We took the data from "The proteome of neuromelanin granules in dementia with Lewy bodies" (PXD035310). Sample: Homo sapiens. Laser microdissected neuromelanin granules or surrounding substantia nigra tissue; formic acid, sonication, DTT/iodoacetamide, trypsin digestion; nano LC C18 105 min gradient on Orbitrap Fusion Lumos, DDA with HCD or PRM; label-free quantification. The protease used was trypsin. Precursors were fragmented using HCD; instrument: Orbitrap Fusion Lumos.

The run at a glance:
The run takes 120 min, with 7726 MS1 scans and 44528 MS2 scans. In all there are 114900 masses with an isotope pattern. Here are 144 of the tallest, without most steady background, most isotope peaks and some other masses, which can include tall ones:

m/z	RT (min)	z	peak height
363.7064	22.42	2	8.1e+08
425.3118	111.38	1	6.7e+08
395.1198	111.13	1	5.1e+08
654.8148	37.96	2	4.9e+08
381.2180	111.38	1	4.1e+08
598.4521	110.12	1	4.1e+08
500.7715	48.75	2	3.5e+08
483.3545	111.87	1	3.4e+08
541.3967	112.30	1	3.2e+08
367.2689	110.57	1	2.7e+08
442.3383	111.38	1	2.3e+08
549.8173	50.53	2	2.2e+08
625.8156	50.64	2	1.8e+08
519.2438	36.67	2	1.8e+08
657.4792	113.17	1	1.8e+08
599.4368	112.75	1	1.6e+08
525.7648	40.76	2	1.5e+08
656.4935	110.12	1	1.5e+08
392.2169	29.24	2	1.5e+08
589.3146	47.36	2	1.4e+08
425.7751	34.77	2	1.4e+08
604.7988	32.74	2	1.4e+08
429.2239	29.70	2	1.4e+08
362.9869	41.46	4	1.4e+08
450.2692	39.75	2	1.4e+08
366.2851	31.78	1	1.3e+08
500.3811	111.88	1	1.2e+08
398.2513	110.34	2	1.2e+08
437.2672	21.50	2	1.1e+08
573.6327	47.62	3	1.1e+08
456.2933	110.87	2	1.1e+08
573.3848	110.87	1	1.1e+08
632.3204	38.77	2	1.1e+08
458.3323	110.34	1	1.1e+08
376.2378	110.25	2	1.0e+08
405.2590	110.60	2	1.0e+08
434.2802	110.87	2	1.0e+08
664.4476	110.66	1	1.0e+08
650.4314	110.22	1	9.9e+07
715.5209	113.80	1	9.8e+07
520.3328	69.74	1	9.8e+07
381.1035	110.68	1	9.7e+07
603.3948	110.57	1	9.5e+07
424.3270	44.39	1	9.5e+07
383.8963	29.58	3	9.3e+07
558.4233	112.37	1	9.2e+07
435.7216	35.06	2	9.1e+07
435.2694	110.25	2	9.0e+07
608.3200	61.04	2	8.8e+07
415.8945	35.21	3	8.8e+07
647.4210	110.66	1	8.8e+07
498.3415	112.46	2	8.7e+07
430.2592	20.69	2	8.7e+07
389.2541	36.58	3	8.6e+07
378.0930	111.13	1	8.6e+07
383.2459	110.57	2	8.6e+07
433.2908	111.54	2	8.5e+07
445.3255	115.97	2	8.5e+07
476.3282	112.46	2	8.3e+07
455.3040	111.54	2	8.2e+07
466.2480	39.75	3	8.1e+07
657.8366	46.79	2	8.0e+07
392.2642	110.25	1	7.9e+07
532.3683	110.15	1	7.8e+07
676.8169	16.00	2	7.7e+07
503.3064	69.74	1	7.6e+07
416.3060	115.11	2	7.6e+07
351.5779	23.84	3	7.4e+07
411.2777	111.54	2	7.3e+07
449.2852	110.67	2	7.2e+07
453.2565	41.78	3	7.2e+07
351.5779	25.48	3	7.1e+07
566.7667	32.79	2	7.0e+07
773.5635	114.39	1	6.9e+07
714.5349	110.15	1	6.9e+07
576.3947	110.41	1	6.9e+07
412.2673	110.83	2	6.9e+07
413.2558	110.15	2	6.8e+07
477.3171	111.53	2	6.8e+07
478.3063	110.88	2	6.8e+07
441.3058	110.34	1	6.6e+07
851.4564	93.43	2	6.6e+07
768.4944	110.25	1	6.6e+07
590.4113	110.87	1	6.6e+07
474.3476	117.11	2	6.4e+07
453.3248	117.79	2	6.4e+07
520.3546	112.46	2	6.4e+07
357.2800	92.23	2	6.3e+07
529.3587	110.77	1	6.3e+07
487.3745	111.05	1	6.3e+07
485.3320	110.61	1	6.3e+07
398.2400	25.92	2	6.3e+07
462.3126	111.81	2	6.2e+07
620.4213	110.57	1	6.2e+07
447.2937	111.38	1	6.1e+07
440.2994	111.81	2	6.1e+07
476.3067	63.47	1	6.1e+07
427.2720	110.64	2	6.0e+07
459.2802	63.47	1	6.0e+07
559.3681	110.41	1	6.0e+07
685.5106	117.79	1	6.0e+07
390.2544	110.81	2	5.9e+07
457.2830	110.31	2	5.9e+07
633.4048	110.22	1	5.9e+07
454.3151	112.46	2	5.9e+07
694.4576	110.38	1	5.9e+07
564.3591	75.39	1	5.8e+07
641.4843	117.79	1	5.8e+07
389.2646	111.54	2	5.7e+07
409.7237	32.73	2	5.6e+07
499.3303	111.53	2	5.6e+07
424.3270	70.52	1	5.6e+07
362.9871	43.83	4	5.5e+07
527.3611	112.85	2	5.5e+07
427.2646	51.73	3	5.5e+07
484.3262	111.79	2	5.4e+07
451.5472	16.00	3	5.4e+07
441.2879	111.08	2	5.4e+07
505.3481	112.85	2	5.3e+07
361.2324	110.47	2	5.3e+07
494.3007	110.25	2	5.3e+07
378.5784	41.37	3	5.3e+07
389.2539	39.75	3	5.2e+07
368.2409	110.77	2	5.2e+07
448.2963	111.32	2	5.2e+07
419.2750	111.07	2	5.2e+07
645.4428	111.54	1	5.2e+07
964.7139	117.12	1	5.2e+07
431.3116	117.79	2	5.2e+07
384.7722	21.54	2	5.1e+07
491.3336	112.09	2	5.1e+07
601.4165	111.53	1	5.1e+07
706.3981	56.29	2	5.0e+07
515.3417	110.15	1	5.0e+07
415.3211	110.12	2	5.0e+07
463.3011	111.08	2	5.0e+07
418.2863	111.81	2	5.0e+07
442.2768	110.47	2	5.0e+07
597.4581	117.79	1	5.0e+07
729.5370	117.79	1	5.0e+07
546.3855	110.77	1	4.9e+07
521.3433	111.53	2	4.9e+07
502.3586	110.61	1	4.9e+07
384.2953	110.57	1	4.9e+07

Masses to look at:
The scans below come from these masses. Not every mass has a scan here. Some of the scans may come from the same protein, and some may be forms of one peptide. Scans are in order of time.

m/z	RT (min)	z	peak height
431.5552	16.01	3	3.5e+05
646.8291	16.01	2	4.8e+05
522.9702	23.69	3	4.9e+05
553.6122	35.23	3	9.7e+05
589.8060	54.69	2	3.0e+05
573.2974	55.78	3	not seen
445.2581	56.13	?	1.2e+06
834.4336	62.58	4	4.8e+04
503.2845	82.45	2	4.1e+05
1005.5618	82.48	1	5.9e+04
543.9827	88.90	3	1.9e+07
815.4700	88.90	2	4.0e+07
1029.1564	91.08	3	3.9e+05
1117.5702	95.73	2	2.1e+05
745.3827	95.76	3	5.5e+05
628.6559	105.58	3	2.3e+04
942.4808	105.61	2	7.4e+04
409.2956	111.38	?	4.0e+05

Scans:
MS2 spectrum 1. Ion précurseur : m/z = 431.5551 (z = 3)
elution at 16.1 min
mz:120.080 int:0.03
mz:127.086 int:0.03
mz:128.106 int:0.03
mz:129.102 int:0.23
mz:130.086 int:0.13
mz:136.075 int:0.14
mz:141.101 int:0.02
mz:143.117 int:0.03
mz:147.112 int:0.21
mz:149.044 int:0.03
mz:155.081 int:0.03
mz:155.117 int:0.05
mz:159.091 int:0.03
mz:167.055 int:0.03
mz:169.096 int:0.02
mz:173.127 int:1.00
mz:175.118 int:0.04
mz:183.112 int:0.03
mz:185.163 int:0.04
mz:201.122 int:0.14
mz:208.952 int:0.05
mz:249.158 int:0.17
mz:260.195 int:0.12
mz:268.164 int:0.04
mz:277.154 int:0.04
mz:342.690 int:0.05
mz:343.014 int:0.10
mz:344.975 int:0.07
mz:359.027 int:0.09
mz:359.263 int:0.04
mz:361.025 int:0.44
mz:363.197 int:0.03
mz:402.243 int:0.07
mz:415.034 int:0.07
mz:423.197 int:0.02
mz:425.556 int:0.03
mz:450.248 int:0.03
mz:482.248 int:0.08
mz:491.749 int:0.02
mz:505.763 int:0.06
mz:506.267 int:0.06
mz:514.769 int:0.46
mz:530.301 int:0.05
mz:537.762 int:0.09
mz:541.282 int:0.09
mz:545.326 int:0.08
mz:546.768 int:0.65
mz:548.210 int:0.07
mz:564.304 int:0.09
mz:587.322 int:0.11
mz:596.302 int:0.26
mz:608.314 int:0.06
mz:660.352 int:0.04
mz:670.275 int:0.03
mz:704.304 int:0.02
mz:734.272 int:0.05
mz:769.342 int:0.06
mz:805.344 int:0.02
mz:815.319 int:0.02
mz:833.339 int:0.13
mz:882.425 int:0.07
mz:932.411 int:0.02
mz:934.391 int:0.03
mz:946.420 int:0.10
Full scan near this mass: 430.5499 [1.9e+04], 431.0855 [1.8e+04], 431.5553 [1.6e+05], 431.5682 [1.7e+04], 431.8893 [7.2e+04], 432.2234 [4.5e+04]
Call: TVEM(+15.99)RDGEVIK (prob. 99%)
Annotated peaks: 173.13 [a2] | 546.77 [y9^2+] | 514.77 [y9-CH4SO^2+] | 596.30 [y10^2+] | 129.10 [y1-H2O] | 147.11 [y1] | 201.12 [b2] | 130.09 [y1-NH3] | 260.20 [y2] | 564.30 [y10-CH4SO^2+] | 537.76 [y9-H2O^2+] | 482.25 [y8^2+] | 545.33 [y5] | 548.21 [EM(+15.99)RD internal] | 359.26 [y3] | 660.35 [y6] | 450.25 [y8-CH4SO^2+] | 183.11 [b2-H2O] | 934.39 [b8] | 805.34 [b7]

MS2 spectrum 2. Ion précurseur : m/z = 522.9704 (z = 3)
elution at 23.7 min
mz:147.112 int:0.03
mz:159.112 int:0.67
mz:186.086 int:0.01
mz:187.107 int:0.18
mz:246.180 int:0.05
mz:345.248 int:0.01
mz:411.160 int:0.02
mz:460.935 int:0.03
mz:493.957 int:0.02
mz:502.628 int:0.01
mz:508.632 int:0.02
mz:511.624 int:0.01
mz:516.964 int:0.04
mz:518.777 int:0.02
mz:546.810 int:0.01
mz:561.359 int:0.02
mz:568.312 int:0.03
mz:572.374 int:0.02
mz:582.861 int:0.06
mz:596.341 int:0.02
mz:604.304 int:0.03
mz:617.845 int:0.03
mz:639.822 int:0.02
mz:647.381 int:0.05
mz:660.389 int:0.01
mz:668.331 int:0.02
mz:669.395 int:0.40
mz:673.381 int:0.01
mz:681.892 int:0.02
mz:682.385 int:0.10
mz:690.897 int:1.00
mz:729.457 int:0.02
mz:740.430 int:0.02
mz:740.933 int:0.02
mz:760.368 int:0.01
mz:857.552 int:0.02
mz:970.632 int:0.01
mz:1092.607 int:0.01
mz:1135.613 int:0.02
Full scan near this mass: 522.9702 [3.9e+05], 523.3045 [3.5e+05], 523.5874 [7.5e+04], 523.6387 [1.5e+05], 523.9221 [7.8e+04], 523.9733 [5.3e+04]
Call: SVSEGHLKR(+0.98)NIVVK (prob. 55%); or SVSEGHLKRN(+0.98)IVVK (prob. 35%)
Localization is not certain.
Annotated peaks, taking the likeliest candidate: 690.90 [y12^2+] | 159.11 [a2] | 187.11 [b2] | 682.39 [y12-NH3^2+] | 582.86 [y10^2+] | 246.18 [y2] | 647.38 [y11^2+] | 516.96 [precursor-H2O^3+] | 147.11 [y1] | 460.94 [y12^3+] | 493.96 [y13^3+] | 572.37 [y5] | 857.55 [y7] | 411.16 [SEGH internal] | 681.89 [y12-H2O^2+] | 740.93 [y13^2+ M+1] | 740.43 [y13^2+] | 729.46 [y6] | 970.63 [y8] | 345.25 [y3]

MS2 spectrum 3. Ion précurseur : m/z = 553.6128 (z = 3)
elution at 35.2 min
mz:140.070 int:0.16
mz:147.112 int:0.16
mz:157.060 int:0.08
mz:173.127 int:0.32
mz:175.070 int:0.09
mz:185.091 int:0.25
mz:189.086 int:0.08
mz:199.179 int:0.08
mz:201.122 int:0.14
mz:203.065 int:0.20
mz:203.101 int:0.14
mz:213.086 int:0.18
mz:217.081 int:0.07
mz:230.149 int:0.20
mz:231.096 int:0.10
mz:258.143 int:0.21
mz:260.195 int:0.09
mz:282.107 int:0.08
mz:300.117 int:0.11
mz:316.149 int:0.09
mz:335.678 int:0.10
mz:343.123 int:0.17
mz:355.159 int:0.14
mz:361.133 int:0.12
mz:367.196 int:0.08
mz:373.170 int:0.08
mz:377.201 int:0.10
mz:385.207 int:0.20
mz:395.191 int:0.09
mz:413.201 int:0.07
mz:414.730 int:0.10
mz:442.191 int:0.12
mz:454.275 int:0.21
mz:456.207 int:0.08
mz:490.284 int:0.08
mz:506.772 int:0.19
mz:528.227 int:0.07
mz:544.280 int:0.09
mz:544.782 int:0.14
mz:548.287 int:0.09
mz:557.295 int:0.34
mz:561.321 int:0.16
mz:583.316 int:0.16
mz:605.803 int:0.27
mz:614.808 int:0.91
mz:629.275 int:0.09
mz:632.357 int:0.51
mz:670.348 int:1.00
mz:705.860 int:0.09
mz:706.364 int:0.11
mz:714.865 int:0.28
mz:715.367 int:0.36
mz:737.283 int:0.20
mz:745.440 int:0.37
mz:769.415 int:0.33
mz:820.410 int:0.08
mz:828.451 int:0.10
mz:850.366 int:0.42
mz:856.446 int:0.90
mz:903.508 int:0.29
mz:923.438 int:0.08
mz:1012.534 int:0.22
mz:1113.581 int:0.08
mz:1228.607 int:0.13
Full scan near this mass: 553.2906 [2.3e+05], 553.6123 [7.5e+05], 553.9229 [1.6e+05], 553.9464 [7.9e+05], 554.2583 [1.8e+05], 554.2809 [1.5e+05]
Call: ETSLDTK(+27.99)SVSEGHLK (prob. 90%)
Annotated peaks: 670.35 [y6] | 614.81 [y11^2+] | 856.45 [y8] | 715.37 [y13^2+ M+1] | 557.30 [y10^2+] | 769.42 [y7] | 173.13 [SL-CO internal] | 714.87 [y13^2+] | 605.80 [y11-H2O^2+] | 1012.53 [y9] | 258.14 [TK(+27.99) internal] | 454.28 [y4] | 385.21 [y7^2+] | 230.15 [TK(+27.99)-CO internal] | 506.77 [y9^2+] | 213.09 [b2-H2O] | 583.32 [y5] | 147.11 [y1] | 201.12 [SL internal] | 203.10 [a2] | 355.16 [DTK(+27.99)-H2O internal] | 1228.61 [y11] | 300.12 [b3-H2O] | 706.36 [y13-H2O^2+ M+1] | 231.10 [b2] | 335.68 [y6^2+] | 629.28 [b6-H2O] | 548.29 [y10-H2O^2+] | 705.86 [y13-H2O^2+] | 260.20 [y2] | 316.15 [SLD internal] | 189.09 [TS internal] | 373.17 [DTK(+27.99) internal] | 1113.58 [y10] | 413.20 [b4-H2O] | 217.08 [DT internal] | 528.23 [b5-H2O]

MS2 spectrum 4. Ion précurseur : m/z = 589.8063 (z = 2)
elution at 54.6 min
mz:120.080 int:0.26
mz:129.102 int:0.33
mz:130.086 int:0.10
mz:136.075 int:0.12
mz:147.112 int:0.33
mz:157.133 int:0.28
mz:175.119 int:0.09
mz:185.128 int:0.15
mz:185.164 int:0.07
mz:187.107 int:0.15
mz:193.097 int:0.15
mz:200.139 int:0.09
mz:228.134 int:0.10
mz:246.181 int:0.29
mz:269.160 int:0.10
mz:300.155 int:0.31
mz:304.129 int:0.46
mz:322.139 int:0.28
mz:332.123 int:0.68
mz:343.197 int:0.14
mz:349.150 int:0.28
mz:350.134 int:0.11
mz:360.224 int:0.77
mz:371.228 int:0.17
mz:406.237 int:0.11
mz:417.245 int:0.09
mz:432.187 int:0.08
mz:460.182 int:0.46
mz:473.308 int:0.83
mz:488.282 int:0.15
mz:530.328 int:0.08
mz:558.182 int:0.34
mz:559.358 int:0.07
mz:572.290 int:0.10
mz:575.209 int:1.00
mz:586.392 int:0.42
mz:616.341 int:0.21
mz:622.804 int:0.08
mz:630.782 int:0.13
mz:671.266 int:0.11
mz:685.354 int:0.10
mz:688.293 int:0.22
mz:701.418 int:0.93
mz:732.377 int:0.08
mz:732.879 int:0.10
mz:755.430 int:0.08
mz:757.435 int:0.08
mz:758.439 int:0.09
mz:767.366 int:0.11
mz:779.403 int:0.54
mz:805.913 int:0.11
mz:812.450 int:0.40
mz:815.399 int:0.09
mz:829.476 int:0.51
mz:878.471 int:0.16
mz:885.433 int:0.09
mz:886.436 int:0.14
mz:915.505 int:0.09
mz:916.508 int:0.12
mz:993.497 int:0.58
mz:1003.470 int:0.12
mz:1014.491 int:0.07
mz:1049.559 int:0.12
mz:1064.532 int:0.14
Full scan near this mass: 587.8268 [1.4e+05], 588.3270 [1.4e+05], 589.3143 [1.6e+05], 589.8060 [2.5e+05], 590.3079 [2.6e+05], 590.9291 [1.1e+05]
Call: no peptide assigned

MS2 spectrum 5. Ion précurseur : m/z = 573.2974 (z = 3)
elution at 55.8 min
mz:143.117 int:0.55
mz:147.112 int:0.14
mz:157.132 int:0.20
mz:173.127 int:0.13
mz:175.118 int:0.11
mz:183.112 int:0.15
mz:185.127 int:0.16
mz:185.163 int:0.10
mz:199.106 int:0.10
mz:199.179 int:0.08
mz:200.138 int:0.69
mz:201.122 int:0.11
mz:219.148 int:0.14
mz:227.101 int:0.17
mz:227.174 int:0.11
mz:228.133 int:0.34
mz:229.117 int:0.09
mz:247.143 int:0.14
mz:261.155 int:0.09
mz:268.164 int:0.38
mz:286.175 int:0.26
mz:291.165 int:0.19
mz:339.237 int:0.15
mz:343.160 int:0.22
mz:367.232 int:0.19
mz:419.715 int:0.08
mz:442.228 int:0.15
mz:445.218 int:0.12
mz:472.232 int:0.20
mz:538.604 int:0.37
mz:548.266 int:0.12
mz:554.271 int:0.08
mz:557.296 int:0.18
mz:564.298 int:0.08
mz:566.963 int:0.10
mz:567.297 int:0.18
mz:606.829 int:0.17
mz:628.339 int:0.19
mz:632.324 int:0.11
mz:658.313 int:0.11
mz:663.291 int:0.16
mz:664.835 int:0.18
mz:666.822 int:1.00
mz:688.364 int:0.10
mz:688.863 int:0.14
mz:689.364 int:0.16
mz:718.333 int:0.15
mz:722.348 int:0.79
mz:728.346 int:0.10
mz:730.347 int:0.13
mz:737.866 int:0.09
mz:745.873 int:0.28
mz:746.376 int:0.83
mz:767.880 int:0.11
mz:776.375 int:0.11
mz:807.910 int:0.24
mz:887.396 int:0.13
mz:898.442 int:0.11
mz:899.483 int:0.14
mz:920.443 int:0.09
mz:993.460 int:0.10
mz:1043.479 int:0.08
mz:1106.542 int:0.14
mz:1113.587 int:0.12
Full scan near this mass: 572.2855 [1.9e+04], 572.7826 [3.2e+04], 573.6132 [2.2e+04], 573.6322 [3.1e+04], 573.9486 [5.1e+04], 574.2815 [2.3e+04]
Call: NLDYVATSIH(+57.02)EAVTK (prob. 30%); or NLDYVATSIHE(+57.02)AVTK (prob. 5%)
Localization is not certain.
Annotated peaks, taking the likeliest candidate: 200.14 [a2] | 228.13 [b2] | 745.87 [y13^2+] | 343.16 [b3] | 557.30 [y10^2+] | 606.83 [y11^2+] | 689.36 [y12^2+ M+2] | 147.11 [y1] | 688.86 [y12^2+ M+1] | 1113.59 [y10] | 201.12 [y4-NH3^2+] | 658.31 [b6-H2O] | 688.36 [y12^2+]

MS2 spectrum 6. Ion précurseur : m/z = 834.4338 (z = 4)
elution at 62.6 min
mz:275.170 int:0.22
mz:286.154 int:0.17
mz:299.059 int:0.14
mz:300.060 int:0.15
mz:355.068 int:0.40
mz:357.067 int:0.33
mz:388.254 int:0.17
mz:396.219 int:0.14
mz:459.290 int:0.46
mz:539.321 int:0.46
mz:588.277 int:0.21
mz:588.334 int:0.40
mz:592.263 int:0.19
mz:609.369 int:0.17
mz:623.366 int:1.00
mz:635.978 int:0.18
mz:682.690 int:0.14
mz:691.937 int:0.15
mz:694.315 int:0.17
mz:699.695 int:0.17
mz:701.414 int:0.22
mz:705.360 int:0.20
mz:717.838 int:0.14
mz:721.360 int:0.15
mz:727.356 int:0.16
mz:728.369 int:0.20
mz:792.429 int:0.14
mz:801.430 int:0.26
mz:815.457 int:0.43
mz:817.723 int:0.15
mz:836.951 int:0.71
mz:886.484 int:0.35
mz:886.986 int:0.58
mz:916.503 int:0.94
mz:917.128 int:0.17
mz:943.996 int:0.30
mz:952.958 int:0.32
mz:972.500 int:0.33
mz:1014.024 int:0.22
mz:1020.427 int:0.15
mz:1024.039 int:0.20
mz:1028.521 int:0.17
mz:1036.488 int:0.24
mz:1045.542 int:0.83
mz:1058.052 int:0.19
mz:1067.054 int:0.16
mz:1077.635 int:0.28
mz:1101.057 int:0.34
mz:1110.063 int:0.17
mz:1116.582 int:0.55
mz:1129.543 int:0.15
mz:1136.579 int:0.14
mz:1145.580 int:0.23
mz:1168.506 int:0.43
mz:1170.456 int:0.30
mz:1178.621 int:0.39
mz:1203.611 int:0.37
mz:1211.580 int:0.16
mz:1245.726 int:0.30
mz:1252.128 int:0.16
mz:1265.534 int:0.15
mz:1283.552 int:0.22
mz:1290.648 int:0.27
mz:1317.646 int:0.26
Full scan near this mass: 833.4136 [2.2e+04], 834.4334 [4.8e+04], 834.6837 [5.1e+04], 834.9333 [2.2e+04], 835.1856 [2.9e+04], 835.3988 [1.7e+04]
Call: KK(+58.01)PTPIQLNPAPDGSAVNGTSSAETNLEALQK (prob. 20%); or K(+58.01)KPTPIQLNPAPDGSAVNGTSSAETNLEALQK (prob. 15%)
Localization is not certain.
Annotated peaks, taking the likeliest candidate: 916.50 [y8] | 1045.54 [y9] | 1116.58 [y10] | 459.29 [y4] | 815.46 [y7] | 588.33 [y5] | 1203.61 [y11] | 1101.06 [b22-H2O^2+] | 972.50 [b19^2+] | 944.00 [b18^2+] | 1290.65 [y12] | 1317.65 [b26^2+] | 1036.49 [y21-NH3^2+] | 1145.58 [b23^2+] | 701.41 [y6] | 1014.02 [b20-H2O^2+] | 275.17 [y2] | 388.25 [y3] | 1110.06 [b22^2+] | 286.15 [y5-NH3^2+] | 1028.52 [y9-NH3] | 396.22 [LNPA internal] | 1136.58 [b23-H2O^2+]

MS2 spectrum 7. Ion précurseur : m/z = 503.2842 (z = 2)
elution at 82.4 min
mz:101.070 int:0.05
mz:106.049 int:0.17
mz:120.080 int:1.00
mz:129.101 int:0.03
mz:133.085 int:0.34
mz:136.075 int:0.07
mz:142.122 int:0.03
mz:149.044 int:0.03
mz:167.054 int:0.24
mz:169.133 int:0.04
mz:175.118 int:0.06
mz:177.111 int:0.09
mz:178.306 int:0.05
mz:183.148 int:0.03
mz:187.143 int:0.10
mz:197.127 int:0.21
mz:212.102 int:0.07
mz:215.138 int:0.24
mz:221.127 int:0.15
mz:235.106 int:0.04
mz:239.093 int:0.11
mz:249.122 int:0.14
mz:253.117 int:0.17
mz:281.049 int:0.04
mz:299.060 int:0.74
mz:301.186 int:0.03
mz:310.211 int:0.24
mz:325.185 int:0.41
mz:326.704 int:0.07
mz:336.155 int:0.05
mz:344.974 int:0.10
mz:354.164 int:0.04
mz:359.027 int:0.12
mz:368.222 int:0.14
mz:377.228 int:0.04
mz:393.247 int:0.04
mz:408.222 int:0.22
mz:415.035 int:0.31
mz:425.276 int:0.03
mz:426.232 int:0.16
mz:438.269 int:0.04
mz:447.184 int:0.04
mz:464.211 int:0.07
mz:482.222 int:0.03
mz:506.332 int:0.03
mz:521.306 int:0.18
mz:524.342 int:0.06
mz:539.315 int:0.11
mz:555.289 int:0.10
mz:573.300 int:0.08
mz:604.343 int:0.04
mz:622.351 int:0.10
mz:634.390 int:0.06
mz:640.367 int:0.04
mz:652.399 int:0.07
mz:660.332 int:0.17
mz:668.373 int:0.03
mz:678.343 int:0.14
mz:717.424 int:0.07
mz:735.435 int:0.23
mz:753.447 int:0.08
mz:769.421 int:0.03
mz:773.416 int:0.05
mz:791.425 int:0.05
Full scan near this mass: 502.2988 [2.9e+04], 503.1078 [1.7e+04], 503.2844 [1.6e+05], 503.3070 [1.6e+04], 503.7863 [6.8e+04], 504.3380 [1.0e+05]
Call: ITIPVQTFS (prob. 99%)
Annotated peaks: 120.08 [immonium F] | 325.19 [PVQ internal] | 215.14 [b2] | 310.21 [b3-H2O] | 735.44 [b7-H2O] | 197.13 [b2-H2O] | 660.33 [y6-H2O] | 106.05 [y1] | 253.12 [y2] | 426.23 [PVQT internal] | 221.13 [TF-CO internal] | 249.12 [TF internal] | 678.34 [y6] | 187.14 [a2] | 573.30 [PVQTF internal] | 753.45 [b7] | 652.40 [b6] | 464.21 [y4-H2O] | 524.34 [b5] | 634.39 [b6-H2O] | 773.42 [y7-H2O] | 791.43 [y7] | 101.07 [immonium Q] | 336.16 [y3-H2O] | 235.11 [y2-H2O] | 354.16 [y3] | 438.27 [IPVQ internal] | 425.28 [b4] | 482.22 [y4] | 506.33 [b5-H2O]

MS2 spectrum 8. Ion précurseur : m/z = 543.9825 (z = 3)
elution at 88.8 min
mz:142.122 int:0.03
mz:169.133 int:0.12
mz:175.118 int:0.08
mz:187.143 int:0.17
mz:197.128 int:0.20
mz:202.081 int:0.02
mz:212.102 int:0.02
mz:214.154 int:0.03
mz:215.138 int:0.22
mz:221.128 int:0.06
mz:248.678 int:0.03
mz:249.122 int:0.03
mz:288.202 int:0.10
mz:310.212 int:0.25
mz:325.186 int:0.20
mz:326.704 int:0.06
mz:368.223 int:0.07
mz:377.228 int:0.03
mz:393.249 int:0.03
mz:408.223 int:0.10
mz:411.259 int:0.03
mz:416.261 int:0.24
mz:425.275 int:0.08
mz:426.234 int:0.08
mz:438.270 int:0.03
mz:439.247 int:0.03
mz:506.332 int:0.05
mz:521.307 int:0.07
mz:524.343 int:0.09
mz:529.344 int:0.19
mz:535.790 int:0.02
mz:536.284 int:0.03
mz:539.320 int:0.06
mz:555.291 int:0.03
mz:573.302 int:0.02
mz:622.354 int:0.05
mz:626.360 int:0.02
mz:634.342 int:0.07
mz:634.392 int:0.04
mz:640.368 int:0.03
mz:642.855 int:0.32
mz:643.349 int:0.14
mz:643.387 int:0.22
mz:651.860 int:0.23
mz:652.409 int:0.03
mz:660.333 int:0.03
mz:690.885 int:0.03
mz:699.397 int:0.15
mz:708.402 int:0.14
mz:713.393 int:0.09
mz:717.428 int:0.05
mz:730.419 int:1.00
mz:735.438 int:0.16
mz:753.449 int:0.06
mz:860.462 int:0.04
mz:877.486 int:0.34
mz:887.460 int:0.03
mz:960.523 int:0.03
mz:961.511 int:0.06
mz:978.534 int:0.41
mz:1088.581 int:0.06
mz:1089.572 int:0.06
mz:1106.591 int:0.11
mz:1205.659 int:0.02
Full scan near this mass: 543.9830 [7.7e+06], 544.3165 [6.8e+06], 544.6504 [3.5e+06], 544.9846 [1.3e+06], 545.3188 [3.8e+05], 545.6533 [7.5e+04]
Relative to scan 7, this peptide measures about 624.37 Da heavier. Shared peaks include that scan's b2, b4, b5 and b7. Shifted by that mass: that scan's y1 to 730.42 (y6 here), y2 to 877.49 (y7 here), y3 to 978.53 (y8 here), y4 to 1106.59 (y9 here).
Call: ITIPVQTFSNLQIR (prob. 99%)
Annotated peaks: 730.42 [y6] | 978.53 [y8] | 877.49 [y7] | 642.86 [y11-H2O^2+] | 310.21 [b3-H2O] | 416.26 [y3] | 651.86 [y11^2+] | 215.14 [b2] | 643.39 [y5] | 325.19 [PVQ internal] | 197.13 [b2-H2O] | 529.34 [y4] | 187.14 [a2] | 735.44 [b7-H2O] | 699.40 [y12-H2O^2+] | 708.40 [y12^2+] | 643.35 [y11-NH3^2+] | 1106.59 [y9] | 288.20 [y2] | 524.34 [b5] | 713.39 [y6-NH3] | 175.12 [y1] | 425.28 [b4] | 426.23 [PVQT internal] | 221.13 [TF-CO internal] | 1089.57 [y9-NH3] | 753.45 [b7] | 1088.58 [y9-H2O] | 961.51 [y8-NH3] | 506.33 [b5-H2O] | 634.39 [b6-H2O] | 860.46 [y7-NH3] | 438.27 [IPVQ internal] | 960.52 [y8-H2O] | 660.33 [PVQTFS internal] | 439.25 [y7^2+] | 249.12 [TF internal] | 411.26 [TIPV internal] | 626.36 [y5-NH3] | 573.30 [PVQTF internal] | 202.08 [SN internal] | 1205.66 [y10]

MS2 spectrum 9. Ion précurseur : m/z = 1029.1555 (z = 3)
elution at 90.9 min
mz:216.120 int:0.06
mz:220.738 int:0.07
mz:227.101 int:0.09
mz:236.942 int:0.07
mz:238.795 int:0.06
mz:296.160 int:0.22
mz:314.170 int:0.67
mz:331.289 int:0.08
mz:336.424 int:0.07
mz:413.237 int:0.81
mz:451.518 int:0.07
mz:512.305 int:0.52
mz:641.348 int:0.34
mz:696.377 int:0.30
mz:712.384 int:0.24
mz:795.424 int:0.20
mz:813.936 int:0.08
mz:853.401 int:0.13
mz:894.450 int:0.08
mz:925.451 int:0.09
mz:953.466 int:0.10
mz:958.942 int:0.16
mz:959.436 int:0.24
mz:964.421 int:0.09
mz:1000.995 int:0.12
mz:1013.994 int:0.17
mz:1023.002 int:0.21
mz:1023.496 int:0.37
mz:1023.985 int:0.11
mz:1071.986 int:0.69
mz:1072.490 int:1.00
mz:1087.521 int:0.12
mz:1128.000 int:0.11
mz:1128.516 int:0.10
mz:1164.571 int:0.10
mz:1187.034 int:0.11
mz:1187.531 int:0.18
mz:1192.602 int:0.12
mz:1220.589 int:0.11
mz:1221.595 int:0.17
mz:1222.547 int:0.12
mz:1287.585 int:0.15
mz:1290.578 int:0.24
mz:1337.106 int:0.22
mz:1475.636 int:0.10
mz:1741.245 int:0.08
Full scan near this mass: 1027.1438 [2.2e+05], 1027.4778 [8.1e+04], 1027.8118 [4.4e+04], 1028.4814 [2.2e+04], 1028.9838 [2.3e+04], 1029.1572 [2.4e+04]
Call: LEAIAQEIYADLVEDSC(+57.02)LGFC(+57.02)FEVHR via the M+1 peak (prob. 15%); or DRQLAGAMVWALDLDDFQGSFC(+57.02)GQDLR via the M+1 peak (prob. 10%)
More than one peptide fits the precursor and some of the fragments.
Annotated peaks, taking the likeliest candidate: 314.17 [b3] | 296.16 [b3-H2O] | 1164.57 [y9]

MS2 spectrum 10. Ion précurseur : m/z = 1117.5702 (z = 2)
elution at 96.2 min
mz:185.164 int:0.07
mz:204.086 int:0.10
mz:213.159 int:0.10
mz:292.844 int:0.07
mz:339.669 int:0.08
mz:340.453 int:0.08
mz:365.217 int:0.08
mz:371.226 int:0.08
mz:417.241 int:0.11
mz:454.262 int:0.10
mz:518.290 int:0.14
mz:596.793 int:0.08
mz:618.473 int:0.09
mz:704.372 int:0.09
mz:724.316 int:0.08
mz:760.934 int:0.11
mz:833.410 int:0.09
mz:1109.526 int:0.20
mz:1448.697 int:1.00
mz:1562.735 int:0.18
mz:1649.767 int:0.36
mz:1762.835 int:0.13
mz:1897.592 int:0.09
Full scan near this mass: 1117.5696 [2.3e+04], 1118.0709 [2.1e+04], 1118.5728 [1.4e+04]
Call: IVASTLSNPELFEEWTGNVK (prob. 99%)
Annotated peaks: 1448.70 [y12] | 1649.77 [y14] | 1109.53 [y9] | 1562.74 [y13] | 518.29 [y5] | 1762.84 [y15] | 417.24 [y4] | 454.26 [b5-H2O] | 213.16 [b2] | 833.41 [y7] | 704.37 [y6] | 371.23 [b4] | 185.16 [a2]

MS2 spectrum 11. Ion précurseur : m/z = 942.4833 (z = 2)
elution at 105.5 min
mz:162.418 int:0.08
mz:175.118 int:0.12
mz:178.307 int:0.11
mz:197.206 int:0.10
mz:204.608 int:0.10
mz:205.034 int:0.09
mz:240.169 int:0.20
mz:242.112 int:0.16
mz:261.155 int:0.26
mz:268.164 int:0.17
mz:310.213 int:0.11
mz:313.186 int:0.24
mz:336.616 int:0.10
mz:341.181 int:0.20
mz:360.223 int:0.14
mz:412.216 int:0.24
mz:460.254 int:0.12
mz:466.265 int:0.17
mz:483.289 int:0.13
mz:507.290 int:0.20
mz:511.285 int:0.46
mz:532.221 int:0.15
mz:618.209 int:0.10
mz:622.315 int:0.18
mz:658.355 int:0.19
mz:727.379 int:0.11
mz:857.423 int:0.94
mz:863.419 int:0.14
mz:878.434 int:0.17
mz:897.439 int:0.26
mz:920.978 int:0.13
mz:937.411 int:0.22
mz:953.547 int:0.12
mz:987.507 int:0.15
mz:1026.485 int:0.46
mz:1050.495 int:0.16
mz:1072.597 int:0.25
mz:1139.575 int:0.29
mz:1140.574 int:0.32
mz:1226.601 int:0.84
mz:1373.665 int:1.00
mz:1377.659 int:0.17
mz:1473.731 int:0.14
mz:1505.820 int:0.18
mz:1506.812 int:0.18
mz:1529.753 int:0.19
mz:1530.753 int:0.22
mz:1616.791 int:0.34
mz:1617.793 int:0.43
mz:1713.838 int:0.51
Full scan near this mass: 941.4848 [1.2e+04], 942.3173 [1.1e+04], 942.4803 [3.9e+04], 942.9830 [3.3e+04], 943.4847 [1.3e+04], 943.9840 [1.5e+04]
Call: (+57.02)-LPSGVFSLEFQDFVNK (prob. 85%)
Annotated peaks: 1373.67 [y11] | 857.42 [y15^2+] | 1226.60 [y10] | 1713.84 [y15] | 511.29 [b5] | 1026.49 [y8] | 1617.79 [y14 M+1] | 1616.79 [y14] | 1140.57 [y9 M+1] | 1139.58 [y9] | 261.16 [y2] | 897.44 [y7] | 412.22 [b4] | 1530.75 [y13 M+1] | 341.18 [PSGV internal] | 240.17 [a2] | 507.29 [y4] | 658.36 [b6] | 1529.75 [y13] | 622.32 [y5] | 268.16 [b2] | 1377.66 [b12] | 242.11 [PSG internal] | 987.51 [b9] | 360.22 [y3] | 483.29 [a5] | 727.38 [b7-H2O]

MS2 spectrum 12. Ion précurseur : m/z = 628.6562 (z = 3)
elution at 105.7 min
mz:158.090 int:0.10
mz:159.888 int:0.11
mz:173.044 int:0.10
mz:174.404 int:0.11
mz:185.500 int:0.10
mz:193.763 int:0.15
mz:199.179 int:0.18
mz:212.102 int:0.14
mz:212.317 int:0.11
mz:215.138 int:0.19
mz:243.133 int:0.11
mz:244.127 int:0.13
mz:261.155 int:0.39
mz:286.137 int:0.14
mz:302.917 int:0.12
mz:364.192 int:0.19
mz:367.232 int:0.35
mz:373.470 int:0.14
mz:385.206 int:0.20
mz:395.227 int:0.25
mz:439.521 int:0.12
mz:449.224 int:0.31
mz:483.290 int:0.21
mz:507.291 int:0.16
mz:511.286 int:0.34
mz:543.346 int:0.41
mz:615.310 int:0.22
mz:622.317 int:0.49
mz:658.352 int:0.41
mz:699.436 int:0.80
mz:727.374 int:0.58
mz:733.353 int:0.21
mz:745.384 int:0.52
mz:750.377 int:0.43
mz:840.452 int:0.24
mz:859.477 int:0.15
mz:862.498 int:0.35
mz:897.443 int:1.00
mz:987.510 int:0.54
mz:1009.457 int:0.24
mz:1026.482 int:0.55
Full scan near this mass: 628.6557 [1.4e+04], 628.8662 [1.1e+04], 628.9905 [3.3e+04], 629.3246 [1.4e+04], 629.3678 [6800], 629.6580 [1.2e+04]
The same neutral mass as scan 11, in a different charge state and at about the same time. Shared peaks include scan 11's b5, b6, b9, y2, y4, y5, y7 and y8.
Call: (+57.02)-LPSGVFSLEFQDFVNK (prob. 70%)
Annotated peaks: 897.44 [y7] | 727.37 [b7-H2O] | 1026.48 [y8] | 987.51 [b9] | 745.38 [b7] | 622.32 [y5] | 750.38 [y6] | 658.35 [b6] | 261.16 [y2] | 511.29 [b5] | 449.22 [y7^2+] | 840.45 [b8-H2O] | 1009.46 [y8-NH3] | 733.35 [y6-NH3] | 483.29 [a5] | 215.14 [LE-CO internal] | 507.29 [y4] | 244.13 [y2-NH3] | 243.13 [LE internal]

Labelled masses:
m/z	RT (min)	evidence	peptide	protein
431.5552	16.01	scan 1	TVEM(+15.99)RDGEVIK	GFAP
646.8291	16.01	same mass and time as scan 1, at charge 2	TVEM(+15.99)RDGEVIK	GFAP
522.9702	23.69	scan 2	SVSEGHLKR(+0.98)NIVVK (site uncertain)	GFAP
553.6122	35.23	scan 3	ETSLDTK(+27.99)SVSEGHLK	GFAP
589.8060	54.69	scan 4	not assigned	-
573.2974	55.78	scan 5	NLDYVATSIH(+57.02)EAVTK (only a guess)	GOT1, if the peptide is right
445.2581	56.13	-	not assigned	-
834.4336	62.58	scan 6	KK(+58.01)PTPIQLNPAPDGSAVNGTSSAETNLEALQK (only a guess)	MAP2K1, if the peptide is right
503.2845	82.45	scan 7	ITIPVQTFS	GFAP
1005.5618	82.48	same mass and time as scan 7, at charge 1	ITIPVQTFS	GFAP
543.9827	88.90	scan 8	ITIPVQTFSNLQIR	GFAP
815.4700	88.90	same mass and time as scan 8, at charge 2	ITIPVQTFSNLQIR	GFAP
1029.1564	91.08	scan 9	LEAIAQEIYADLVEDSC(+57.02)LGFC(+57.02)FEVHR via the M+1 peak (only a guess)	-
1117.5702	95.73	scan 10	IVASTLSNPELFEEWTGNVK	GOT1
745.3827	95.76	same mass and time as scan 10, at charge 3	IVASTLSNPELFEEWTGNVK	GOT1
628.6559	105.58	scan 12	(+57.02)-LPSGVFSLEFQDFVNK (uncertain)	MAP2K1, if the peptide is right
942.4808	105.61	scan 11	(+57.02)-LPSGVFSLEFQDFVNK	MAP2K1
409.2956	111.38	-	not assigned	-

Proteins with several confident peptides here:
- Scans 1, 2, 3, 7 and 8: 5 peptides of Glial fibrillary acidic protein (GFAP, P14136). These scans cover residues 377-422 of its 432 residues.